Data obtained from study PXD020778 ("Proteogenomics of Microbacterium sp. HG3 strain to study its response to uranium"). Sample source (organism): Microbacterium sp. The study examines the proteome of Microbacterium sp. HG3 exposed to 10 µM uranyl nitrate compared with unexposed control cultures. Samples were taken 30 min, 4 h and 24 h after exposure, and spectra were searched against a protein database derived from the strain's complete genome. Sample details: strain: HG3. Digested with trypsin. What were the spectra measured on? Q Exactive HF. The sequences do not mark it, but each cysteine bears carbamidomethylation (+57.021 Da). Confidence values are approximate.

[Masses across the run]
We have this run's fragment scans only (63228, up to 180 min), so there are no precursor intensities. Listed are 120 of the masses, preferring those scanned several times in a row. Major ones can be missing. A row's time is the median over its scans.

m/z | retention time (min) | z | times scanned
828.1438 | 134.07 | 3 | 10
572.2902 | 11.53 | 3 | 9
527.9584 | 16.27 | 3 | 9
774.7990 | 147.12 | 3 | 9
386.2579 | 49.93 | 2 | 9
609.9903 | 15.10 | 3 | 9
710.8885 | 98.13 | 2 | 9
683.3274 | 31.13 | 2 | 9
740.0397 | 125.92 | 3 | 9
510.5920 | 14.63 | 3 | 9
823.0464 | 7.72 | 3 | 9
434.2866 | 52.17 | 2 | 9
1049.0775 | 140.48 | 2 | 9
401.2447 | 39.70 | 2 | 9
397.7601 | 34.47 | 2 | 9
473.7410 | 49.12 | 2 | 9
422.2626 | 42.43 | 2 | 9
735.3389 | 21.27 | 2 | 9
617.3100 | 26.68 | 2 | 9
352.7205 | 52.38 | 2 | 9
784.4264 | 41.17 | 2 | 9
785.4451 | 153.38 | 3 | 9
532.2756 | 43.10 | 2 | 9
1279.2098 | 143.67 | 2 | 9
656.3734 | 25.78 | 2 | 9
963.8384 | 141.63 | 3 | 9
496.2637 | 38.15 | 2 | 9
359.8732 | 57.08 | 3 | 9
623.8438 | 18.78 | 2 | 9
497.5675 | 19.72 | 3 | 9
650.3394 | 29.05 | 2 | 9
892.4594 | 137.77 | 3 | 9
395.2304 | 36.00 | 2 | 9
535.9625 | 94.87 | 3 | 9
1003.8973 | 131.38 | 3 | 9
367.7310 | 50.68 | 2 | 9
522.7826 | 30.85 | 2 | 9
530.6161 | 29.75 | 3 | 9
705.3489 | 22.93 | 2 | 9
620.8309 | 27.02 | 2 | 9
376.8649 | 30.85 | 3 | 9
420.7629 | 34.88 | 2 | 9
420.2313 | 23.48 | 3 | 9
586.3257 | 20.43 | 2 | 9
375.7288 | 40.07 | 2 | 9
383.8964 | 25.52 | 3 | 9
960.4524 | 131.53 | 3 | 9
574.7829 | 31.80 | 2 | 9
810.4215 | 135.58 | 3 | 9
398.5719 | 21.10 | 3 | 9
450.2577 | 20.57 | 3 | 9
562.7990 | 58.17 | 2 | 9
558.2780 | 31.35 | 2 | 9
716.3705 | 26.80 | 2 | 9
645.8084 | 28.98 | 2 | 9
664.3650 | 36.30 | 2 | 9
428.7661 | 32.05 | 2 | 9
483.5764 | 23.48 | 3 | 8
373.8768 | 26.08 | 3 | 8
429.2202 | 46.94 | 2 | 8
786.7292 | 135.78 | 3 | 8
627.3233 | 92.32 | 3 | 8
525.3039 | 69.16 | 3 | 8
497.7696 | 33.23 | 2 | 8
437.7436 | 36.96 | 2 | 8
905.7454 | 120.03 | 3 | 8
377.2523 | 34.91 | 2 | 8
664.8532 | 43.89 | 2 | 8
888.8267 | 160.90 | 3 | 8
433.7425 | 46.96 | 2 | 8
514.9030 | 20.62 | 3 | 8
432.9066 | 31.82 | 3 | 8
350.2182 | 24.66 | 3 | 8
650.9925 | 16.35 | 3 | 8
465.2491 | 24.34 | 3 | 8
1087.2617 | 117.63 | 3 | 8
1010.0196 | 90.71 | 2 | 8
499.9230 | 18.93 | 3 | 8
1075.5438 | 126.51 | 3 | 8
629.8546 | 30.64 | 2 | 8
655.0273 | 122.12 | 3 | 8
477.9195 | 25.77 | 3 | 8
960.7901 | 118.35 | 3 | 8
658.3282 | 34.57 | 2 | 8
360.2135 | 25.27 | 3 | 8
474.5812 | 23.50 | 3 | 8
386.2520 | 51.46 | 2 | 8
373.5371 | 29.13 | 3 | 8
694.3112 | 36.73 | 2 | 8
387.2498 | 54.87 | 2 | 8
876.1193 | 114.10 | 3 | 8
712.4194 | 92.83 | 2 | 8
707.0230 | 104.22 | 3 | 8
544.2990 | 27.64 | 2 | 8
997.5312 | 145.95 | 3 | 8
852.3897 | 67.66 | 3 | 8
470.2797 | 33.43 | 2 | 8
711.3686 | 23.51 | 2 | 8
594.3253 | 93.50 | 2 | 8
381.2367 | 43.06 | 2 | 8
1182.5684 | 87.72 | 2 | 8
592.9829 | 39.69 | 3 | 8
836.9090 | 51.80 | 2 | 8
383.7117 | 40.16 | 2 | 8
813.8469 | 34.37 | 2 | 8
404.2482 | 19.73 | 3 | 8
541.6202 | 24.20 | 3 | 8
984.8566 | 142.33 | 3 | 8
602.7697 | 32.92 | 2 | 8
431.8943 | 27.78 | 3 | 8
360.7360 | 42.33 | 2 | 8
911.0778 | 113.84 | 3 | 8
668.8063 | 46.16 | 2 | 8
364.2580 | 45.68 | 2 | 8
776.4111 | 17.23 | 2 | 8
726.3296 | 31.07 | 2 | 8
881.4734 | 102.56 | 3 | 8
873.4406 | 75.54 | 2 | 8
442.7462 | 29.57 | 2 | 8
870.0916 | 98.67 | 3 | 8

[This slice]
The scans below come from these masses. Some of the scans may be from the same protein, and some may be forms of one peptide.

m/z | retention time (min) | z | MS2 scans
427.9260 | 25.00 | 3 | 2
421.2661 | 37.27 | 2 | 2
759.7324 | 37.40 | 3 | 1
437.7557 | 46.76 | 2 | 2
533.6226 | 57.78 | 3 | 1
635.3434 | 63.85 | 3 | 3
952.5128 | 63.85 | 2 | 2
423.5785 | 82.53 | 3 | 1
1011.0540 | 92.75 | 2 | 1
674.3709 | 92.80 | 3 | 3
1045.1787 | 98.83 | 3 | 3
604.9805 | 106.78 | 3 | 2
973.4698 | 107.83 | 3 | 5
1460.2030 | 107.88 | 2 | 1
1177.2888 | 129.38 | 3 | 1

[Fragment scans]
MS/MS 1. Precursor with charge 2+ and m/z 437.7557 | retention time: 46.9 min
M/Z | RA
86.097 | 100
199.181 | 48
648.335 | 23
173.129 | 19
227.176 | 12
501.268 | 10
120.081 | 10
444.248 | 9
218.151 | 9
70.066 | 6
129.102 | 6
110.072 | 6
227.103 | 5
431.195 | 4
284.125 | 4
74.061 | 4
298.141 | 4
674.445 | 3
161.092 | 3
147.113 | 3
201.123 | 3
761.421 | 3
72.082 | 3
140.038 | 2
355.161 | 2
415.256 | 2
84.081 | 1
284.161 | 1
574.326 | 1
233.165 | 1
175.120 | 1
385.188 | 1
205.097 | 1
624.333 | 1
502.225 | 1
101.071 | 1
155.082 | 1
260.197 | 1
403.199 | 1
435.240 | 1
ID: LLFGPEAK, probability 0.99
Annotation:
y1: 147.113
y2: 218.151
y4: 444.248
y5: 501.268
y6: 648.335
y7: 761.421
b2: 227.176
y1-H2O: 129.102
y2-NH3: 201.123
a2: 199.181
GP internal: 155.082
FG internal: 205.097
PE internal: 227.103
GPE internal: 284.125
PEA internal: 298.141
GPEA internal: 355.161
FGPE internal: 431.195
P immonium: 70.066
K-NH3 immonium: 84.081
L/I immonium: 86.097
F immonium: 120.081

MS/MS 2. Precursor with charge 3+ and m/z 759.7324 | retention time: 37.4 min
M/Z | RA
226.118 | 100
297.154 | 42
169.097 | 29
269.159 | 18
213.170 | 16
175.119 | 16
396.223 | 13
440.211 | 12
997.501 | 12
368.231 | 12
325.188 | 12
ID: APGAVDASPTPVTVPAGREEVTR, probability 0.60
Annotation:
y1: 175.119
b2: 169.097
b3: 226.118
b4: 297.154
b5: 396.223
y9-NH3: 997.501
a4: 269.159
a5: 368.231
PGAV internal: 325.188
PGAVD internal: 440.211

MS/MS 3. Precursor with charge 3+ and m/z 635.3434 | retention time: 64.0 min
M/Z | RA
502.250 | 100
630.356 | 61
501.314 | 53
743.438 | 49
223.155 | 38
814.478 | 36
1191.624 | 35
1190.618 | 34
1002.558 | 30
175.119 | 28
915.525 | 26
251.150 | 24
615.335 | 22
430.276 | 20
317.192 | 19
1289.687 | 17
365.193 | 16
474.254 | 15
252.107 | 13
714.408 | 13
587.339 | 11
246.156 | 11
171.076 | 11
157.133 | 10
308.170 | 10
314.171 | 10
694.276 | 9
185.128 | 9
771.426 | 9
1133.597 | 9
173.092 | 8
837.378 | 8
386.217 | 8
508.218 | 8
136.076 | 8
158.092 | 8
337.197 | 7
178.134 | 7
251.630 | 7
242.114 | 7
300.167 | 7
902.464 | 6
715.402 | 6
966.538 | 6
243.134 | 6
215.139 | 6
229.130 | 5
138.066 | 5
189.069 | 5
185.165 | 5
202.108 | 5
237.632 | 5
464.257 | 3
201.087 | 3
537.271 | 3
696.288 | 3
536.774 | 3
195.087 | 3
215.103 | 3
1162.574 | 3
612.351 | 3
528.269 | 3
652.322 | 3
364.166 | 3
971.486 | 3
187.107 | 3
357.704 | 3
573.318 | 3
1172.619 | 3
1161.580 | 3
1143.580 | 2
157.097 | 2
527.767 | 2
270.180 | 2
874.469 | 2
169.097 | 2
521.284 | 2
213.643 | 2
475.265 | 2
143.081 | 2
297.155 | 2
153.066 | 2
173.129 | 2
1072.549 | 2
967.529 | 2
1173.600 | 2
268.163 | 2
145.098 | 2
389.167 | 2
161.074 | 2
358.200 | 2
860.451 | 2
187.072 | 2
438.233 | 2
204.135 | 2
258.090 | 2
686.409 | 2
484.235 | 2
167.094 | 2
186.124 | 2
ID: HIGGHIVGMSTALEAIAAR, probability 0.99
Source protein: Purine-nucleoside phosphorylase (NMQ05_06340, A0ACD4BA13, Microbacterium maritypicum)
Annotation:
y1: 175.119
y2: 246.156
y3: 317.192
y4: 430.276
y5: 501.314
y6: 630.356
y7: 743.438
y8: 814.478
y9: 915.525
y10: 1002.558
y11: 1133.597
y12: 1190.618
y13: 1289.687
b2: 251.150
b3: 308.170
b4: 365.193
b5: 502.250
b5++: 251.630
b6: 615.335
b7: 714.408
b7++: 357.704
b8: 771.426
b8++: 386.217
b9: 902.464
b12: 1161.580
y1-NH3: 158.092
y2-NH3: 229.130
y3-NH3: 300.167
y6-H2O: 612.351
y12-H2O: 1172.619
y12-NH3: 1173.600
b10-H2O: 971.486
b11-H2O++: 536.774
b12-H2O: 1143.580
a2: 223.155
a4: 337.197
a5: 474.254
a6: 587.339
a7: 686.409
a9: 874.469
AA internal: 143.081
TA-CO internal: 145.098
VG internal: 157.097
AL-CO internal: 157.133
GM-CO internal: 161.074
GH-CO internal: 167.094
TA internal: 173.092
AL internal: 185.128
GM internal: 189.069
GH internal: 195.087
EA internal: 201.087
LE-CO internal: 215.139
LE internal: 243.134
GGH internal: 252.107
IVG internal: 270.180
ALE internal: 314.171
b11-H2O++ iso1: 537.271
b12 iso1: 1162.574
y12 iso1: 1191.624

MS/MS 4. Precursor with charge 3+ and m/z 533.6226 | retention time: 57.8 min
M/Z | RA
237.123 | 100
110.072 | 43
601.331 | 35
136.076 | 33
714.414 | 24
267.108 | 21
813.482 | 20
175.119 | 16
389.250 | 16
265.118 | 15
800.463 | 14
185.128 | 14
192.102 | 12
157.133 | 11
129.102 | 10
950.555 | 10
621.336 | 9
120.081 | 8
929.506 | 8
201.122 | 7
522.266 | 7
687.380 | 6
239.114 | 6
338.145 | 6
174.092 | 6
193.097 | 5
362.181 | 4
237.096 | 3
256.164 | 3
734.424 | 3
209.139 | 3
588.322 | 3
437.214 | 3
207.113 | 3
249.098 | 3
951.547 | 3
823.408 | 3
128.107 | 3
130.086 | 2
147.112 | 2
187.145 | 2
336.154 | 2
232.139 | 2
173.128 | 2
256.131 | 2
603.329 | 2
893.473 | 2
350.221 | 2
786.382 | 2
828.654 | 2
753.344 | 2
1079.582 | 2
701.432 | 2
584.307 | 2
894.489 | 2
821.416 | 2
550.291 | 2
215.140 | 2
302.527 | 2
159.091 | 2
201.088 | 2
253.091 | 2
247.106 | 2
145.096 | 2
ID: TYALAEHVIPDTIR, probability 0.99
Annotation:
y1: 175.119
y3: 389.250
y5: 601.331
y6: 714.414
y7: 813.482
y9: 1079.582
b2: 265.118
b3: 336.154
b7: 786.382
y5-NH3: 584.307
b2-H2O: 247.106
a2: 237.123
AL-CO internal: 157.133
AL internal: 185.128
TI-CO internal: 187.145
AE internal: 201.088
TI internal: 215.140
EH-CO internal: 239.114
EH-H2O internal: 249.098
ALA internal: 256.164
EH internal: 267.108
AEH internal: 338.145
HVI internal: 350.221
AEHV internal: 437.214
H immonium: 110.072
Y immonium: 136.076

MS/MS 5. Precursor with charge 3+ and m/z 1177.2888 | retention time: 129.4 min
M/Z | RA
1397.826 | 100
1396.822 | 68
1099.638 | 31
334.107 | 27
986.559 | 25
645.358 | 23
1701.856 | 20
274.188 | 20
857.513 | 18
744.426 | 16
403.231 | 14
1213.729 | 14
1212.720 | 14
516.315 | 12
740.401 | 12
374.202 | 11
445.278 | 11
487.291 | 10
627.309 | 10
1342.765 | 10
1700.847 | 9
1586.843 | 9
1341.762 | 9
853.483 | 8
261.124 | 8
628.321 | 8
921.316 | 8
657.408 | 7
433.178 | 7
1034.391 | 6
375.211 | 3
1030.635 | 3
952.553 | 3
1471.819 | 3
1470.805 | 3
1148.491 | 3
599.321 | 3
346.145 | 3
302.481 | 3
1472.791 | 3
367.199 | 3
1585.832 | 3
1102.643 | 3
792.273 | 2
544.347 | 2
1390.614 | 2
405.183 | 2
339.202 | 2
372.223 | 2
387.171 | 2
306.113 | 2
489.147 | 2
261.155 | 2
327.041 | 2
ID: no reliable match

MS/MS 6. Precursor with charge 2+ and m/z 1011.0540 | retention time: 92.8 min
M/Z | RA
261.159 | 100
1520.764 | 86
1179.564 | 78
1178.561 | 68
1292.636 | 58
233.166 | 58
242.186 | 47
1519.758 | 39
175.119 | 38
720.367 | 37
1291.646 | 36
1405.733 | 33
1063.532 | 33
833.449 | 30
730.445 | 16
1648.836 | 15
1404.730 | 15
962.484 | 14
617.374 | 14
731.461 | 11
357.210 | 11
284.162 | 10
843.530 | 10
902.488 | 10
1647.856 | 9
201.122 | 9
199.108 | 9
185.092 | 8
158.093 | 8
ID: LFLKDLIDTEISGGGSTVR, probability 0.99
Annotation:
y1: 175.119
y8: 720.367
y9: 833.449
y10: 962.484
y11: 1063.532
y12: 1178.561
y13: 1291.646
y14: 1404.730
y15: 1519.758
y16: 1647.856
b2: 261.159
b5: 617.374
b6: 730.445
b7: 843.530
y1-NH3: 158.093
a2: 233.166
IS internal: 201.122
LK internal: 242.186
LKD internal: 357.210
y12 iso1: 1179.564

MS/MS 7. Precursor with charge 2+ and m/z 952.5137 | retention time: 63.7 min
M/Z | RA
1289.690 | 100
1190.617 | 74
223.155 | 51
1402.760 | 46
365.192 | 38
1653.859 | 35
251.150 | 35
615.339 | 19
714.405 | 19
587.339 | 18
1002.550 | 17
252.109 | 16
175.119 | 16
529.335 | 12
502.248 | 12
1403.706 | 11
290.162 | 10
The same neutral mass as scan 3, at another charge and at about the same time. The peaks in common include that scan's b4, b5, b6, b7, y1, y10, y12 and y13.
ID: HIGGHIVGMSTALEAIAAR, probability 0.90
Source protein: Purine-nucleoside phosphorylase (NMQ05_06340, A0ACD4BA13, Microbacterium maritypicum)
Annotation:
y1: 175.119
y10: 1002.550
y12: 1190.617
y13: 1289.690
y14: 1402.760
y17: 1653.859
b2: 251.150
b4: 365.192
b5: 502.248
b6: 615.339
b7: 714.405
b14: 1403.706
b3-H2O: 290.162
a2: 223.155
a6: 587.339
GGH internal: 252.109

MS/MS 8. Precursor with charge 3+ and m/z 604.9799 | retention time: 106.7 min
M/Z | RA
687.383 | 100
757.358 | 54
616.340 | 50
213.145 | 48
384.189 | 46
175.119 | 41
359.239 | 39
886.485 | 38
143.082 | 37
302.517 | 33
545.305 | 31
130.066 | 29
ID: PTANPFEVAAQAAADIAR, probability 0.90
Source protein: Purine-nucleoside phosphorylase (NMQ05_06340, A0ACD4BA13, Microbacterium maritypicum)
Annotation:
y1: 175.119
y3: 359.239
y5: 545.305
y6: 616.340
y7: 687.383
y9: 886.485
b4: 384.189
b7: 757.358
AA internal: 143.082

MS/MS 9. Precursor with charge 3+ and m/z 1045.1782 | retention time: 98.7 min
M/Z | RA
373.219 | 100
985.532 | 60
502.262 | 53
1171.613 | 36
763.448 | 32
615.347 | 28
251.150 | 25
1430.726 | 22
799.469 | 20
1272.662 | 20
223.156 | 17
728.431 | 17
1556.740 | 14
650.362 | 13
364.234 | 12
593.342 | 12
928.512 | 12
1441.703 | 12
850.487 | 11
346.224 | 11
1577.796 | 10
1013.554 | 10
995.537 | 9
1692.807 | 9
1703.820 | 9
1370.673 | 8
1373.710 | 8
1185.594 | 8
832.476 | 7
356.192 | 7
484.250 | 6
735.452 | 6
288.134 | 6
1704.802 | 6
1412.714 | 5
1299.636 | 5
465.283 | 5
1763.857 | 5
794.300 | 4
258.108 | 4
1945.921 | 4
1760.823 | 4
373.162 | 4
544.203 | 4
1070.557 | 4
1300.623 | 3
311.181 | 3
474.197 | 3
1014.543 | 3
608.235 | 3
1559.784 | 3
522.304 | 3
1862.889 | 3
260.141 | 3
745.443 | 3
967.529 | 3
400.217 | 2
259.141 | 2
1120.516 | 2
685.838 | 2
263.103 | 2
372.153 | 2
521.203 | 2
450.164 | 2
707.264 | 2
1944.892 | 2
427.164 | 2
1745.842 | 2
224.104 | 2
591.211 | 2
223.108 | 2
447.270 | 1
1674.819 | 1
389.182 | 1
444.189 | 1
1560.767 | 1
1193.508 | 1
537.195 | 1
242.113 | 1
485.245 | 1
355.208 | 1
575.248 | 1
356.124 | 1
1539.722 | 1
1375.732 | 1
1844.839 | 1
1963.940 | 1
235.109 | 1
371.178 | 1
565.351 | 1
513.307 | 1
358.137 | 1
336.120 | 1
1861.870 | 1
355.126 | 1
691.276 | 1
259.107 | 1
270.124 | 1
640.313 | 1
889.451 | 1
ID: HIITGAGISYGDNAADFGTTWGEALLEPTR, probability 0.99
Annotation:
y3: 373.219
y4: 502.262
y5: 615.347
y6: 728.431
y7: 799.469
y8: 928.512
y9: 985.532
y10: 1171.613
y11: 1272.662
y12: 1373.710
y13: 1430.726
y14: 1577.796
y16: 1763.857
b2: 251.150
b3: 364.234
b4: 465.283
b5: 522.304
b6: 593.342
b7: 650.362
b8: 763.448
b9: 850.487
b10: 1013.554
b11: 1070.557
b12: 1185.594
b13: 1299.636
b14: 1370.673
b14++: 685.838
b15: 1441.703
b16: 1556.740
b17: 1703.820
b18: 1760.823
b19: 1861.870
y2-NH3: 259.141
y3-H2O: 355.208
y3-NH3: 356.192
y4-H2O: 484.250
y9-H2O: 967.529
y13-H2O: 1412.714
y14-H2O: 1559.784
y14-NH3: 1560.767
y15-H2O: 1674.819
y16-H2O: 1745.842
b3-H2O: 346.224
b4-H2O: 447.270
b8-H2O: 745.443
b9-H2O: 832.476
b10-H2O: 995.537
b16-NH3: 1539.722
b19-NH3: 1844.839
a2: 223.156
a6: 565.351
a8: 735.452
DF-CO internal: 235.109
AAD internal: 258.108
TW-CO internal: 260.141
DF internal: 263.103
TW-H2O internal: 270.124
TW internal: 288.134
YGD internal: 336.120
GDNA internal: 358.137
DNAA internal: 372.153
TTW internal: 389.182
WGEA internal: 444.189
YGDN internal: 450.164
TWGE internal: 474.197

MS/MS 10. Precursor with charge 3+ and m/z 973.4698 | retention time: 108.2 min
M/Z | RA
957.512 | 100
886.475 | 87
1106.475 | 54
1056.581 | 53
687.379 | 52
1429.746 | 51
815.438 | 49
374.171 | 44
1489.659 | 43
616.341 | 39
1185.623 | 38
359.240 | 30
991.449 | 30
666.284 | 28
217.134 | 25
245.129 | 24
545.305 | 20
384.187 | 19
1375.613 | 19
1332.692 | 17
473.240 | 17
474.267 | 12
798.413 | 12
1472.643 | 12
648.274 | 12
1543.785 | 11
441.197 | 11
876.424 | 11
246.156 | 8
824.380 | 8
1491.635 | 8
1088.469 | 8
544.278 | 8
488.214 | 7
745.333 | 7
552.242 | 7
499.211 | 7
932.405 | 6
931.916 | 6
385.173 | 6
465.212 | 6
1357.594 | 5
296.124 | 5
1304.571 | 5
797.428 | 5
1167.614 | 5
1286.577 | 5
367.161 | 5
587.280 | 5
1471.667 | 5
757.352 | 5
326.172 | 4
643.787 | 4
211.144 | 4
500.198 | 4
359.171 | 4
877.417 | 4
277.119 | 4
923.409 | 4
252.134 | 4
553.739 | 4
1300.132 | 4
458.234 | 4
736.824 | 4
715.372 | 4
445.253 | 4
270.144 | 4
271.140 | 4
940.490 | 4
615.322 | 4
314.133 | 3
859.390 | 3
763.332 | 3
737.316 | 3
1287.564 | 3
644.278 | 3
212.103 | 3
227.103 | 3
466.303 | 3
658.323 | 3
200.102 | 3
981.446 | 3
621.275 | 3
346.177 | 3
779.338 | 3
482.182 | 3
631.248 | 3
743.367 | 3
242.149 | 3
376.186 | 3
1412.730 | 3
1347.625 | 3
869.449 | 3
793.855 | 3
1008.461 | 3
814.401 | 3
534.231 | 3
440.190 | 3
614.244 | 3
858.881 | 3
Relative to scan 8, the neutral mass is about 1105.47 Da heavier. Shared peaks include that scan's y3, y5, y6, y7 and y9. Shifted by that mass: that scan's b4 to 1489.659 (b14 here).
ID: PETHSNPLDDPTANPFEVAAQAAADIAR, probability 0.99
Source protein: Purine-nucleoside phosphorylase (NMQ05_06340, A0ACD4BA13, Microbacterium maritypicum)
Annotation:
y2: 246.156
y3: 359.240
y4: 474.267
y5: 545.305
y6: 616.341
y7: 687.379
y8: 815.438
y9: 886.475
y10: 957.512
y11: 1056.581
y12: 1185.623
y13: 1332.692
y14: 1429.746
y14++: 715.372
y15: 1543.785
b2: 227.103
b4: 465.212
b5: 552.242
b6: 666.284
b7: 763.332
b8: 876.424
b9: 991.449
b10: 1106.475
b10++: 553.739
b12: 1304.571
b13: 1375.613
b14: 1489.659
b14++: 745.333
b15++: 793.855
b17++: 931.916
b18++: 981.446
y8-H2O: 797.428
y8-NH3: 798.413
y9-NH3: 869.449
y10-NH3: 940.490
y12-H2O: 1167.614
y14-NH3: 1412.730
b5-H2O: 534.231
b6-H2O: 648.274
b8-NH3: 859.390
b10-H2O: 1088.469
b12-H2O: 1286.577
b12-H2O++: 643.787
b12-NH3++: 644.278
b13-H2O: 1357.594
b14-NH3: 1472.643
b14-NH3++: 736.824
b16-NH3++: 858.881
b17-NH3++: 923.409
b19-NH3++: 1008.461
a13: 1347.625
AQ internal: 200.102
PL internal: 211.144
NP internal: 212.103
PF-CO internal: 217.134
VAA internal: 242.149
PF internal: 245.129
PTA-H2O internal: 252.134
PTA internal: 270.144
AAQ internal: 271.140
FE internal: 277.119
DPT-H2O internal: 296.124
DPT internal: 314.133
PLD internal: 326.172
NPF internal: 359.171
PFE internal: 374.171
FEV internal: 376.186
PTAN internal: 384.187
DPTA internal: 385.173
THSN internal: 440.190
PLDD internal: 441.197
PFEV internal: 473.240
NPFE internal: 488.214
PFEVA internal: 544.278

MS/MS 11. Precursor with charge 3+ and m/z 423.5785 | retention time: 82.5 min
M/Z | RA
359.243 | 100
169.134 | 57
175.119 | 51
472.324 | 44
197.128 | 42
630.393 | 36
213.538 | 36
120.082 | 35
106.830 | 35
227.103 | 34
ID: EAEPVISALLAR, probability 0.90
Source protein: Purine-nucleoside phosphorylase (NMQ05_06340, A0ACD4BA13, Microbacterium maritypicum)
Annotation:
y1: 175.119
y3: 359.243
y4: 472.324
y6: 630.393
PV-CO internal: 169.134
PV internal: 197.128
EP internal: 227.103

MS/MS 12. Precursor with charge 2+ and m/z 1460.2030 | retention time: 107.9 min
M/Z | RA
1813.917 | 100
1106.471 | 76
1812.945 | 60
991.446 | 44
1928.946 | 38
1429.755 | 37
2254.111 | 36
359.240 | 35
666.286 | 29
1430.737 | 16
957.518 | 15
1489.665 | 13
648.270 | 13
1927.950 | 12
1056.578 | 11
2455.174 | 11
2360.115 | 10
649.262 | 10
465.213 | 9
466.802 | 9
ID: PETHSNPLDDPTANPFEVAAQAAADIAR isolated at M+1, probability 0.90
Source protein: Purine-nucleoside phosphorylase (NMQ05_06340, A0ACD4BA13, Microbacterium maritypicum)
Annotation:
y3: 359.240
y10: 957.518
y11: 1056.578
y14: 1429.755
y18: 1812.945
y19: 1927.950
b4: 465.213
b6: 666.286
b9: 991.446
b10: 1106.471
b14: 1489.665
b6-H2O: 648.270
b6-NH3: 649.262
y19 iso1: 1928.946

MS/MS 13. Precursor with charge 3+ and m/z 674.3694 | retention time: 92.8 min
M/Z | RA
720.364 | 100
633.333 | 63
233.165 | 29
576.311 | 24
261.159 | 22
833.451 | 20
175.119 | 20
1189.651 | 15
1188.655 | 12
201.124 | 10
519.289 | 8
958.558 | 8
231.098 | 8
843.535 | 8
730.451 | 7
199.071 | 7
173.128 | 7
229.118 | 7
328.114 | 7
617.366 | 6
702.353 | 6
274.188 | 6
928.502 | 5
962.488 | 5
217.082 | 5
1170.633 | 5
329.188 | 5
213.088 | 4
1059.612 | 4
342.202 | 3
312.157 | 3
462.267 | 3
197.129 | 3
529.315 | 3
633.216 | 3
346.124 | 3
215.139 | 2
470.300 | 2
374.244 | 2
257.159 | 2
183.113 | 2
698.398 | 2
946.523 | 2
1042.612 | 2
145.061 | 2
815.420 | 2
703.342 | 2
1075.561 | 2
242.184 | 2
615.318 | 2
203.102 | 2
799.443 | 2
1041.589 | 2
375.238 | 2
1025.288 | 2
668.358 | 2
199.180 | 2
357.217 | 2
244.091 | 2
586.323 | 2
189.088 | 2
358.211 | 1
The same neutral mass as scan 6, in a different charge state and at about the same time. Recurring here: scan 6's b2, b5, b6, b7, y1, y8, y9 and y10.
ID: LFLKDLIDTEISGGGSTVR, probability 0.99
Annotation:
y1: 175.119
y2: 274.188
y3: 375.238
y4: 462.267
y5: 519.289
y6: 576.311
y7: 633.333
y8: 720.364
y9: 833.451
y10: 962.488
b2: 261.159
b3: 374.244
b5: 617.366
b6: 730.451
b7: 843.535
b8: 958.558
b9: 1059.612
b10: 1188.655
y2-NH3: 257.159
y3-NH3: 358.211
y7-H2O: 615.318
y8-H2O: 702.353
y8-NH3: 703.342
b6-NH3++: 357.217
b10-H2O: 1170.633
b16-NH3++: 815.420
a2: 233.165
SG internal: 145.061
IS-CO internal: 173.128
IS-H2O internal: 183.113
ST internal: 189.088
DT-H2O internal: 199.071
IS internal: 201.124
TE-CO internal: 203.102
TE-H2O internal: 213.088
DT internal: 217.082
DL internal: 229.118
TE internal: 231.098
LK internal: 242.184
DTE-H2O internal: 328.114
DLI internal: 342.202
DTE internal: 346.124
LKDL internal: 470.300
b10 iso1: 1189.651

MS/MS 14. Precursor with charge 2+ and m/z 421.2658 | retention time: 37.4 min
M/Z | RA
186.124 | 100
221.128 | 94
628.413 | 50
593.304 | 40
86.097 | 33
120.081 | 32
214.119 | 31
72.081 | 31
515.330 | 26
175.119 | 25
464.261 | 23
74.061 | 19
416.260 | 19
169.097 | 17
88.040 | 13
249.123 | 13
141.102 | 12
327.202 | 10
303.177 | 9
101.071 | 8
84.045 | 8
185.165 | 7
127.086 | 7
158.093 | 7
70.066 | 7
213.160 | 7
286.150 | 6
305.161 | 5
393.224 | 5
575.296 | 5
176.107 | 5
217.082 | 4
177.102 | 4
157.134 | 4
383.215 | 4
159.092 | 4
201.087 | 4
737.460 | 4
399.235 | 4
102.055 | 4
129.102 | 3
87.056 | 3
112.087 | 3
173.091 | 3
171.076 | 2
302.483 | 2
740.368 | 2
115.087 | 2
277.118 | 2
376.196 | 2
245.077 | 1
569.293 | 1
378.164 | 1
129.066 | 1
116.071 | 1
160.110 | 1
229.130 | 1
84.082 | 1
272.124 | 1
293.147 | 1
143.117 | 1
ID: NVLVIGAR, probability 0.99
Source protein: Purine-nucleoside phosphorylase (NMQ05_06340, A0ACD4BA13, Microbacterium maritypicum)
Annotation:
y1: 175.119
y3: 303.177
y4: 416.260
y5: 515.330
y6: 628.413
b2: 214.119
b3: 327.202
y1-NH3: 158.093
y2-NH3: 229.130
y3-NH3: 286.150
y4-NH3: 399.235
a1: 87.056
a2: 186.124
GA-CO internal: 101.071
GA internal: 129.066
VL-CO internal: 185.165
VL internal: 213.160
V immonium: 72.081
L/I immonium: 86.097
R-NH3 immonium: 112.087
Further peaks fit a co-eluting peptide: TFEAAFR (2+), giving b2 249.123, b3 378.164, y3 393.224, y4 464.261, y5 593.304, y6 740.368

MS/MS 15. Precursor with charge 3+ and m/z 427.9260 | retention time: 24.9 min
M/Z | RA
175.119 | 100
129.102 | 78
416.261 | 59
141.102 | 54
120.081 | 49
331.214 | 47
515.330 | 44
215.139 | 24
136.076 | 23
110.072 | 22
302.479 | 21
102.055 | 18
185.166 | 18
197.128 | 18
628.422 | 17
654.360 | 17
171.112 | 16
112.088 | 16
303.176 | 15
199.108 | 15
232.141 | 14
Relative to scan 14, this peptide measures about 440.24 Da heavier. Shared peaks include that scan's y1, y3, y4, y5 and y6. Moved by the same mass: scan 14's b2 to 654.360 (b7 here).
ID: TPGGKNVLVIGAR, probability 0.99
Source protein: a variant or close relative of Purine-nucleoside phosphorylase (NMQ05_06340, A0ACD4BA13, Microbacterium maritypicum)
Annotation:
y1: 175.119
y3: 303.176
y4: 416.261
y5: 515.330
y6: 628.422
b2: 199.108
b7: 654.360
a2: 171.112
R-NH3 immonium: 112.088

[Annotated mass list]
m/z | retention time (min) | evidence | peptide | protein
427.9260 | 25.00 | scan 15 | TPGGKNVLVIGAR | a variant or close relative of Purine-nucleoside phosphorylase (A0ACD4BA13)
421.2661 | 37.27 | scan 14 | NVLVIGAR | Purine-nucleoside phosphorylase (A0ACD4BA13)
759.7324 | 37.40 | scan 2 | APGAVDASPTPVTVPAGREEVTR (uncertain) | -
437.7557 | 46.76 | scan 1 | LLFGPEAK | -
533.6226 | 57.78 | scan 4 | TYALAEHVIPDTIR | -
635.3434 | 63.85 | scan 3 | HIGGHIVGMSTALEAIAAR | Purine-nucleoside phosphorylase (A0ACD4BA13)
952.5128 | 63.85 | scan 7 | HIGGHIVGMSTALEAIAAR | Purine-nucleoside phosphorylase (A0ACD4BA13)
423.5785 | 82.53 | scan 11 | EAEPVISALLAR | Purine-nucleoside phosphorylase (A0ACD4BA13)
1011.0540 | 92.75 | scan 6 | LFLKDLIDTEISGGGSTVR | -
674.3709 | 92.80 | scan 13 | LFLKDLIDTEISGGGSTVR | -
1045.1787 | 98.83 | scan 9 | HIITGAGISYGDNAADFGTTWGEALLEPTR | -
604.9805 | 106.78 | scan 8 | PTANPFEVAAQAAADIAR | Purine-nucleoside phosphorylase (A0ACD4BA13)
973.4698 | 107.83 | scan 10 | PETHSNPLDDPTANPFEVAAQAAADIAR | Purine-nucleoside phosphorylase (A0ACD4BA13)
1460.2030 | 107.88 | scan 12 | PETHSNPLDDPTANPFEVAAQAAADIAR isolated at M+1 | Purine-nucleoside phosphorylase (A0ACD4BA13)
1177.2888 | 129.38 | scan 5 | unassigned | -

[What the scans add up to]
- Scans 3, 7, 8, 10, 11, 12, 14 and 15: 6 peptides of Purine-nucleoside phosphorylase (NMQ05_06340, A0ACD4BA13, Microbacterium maritypicum) or of its close relatives.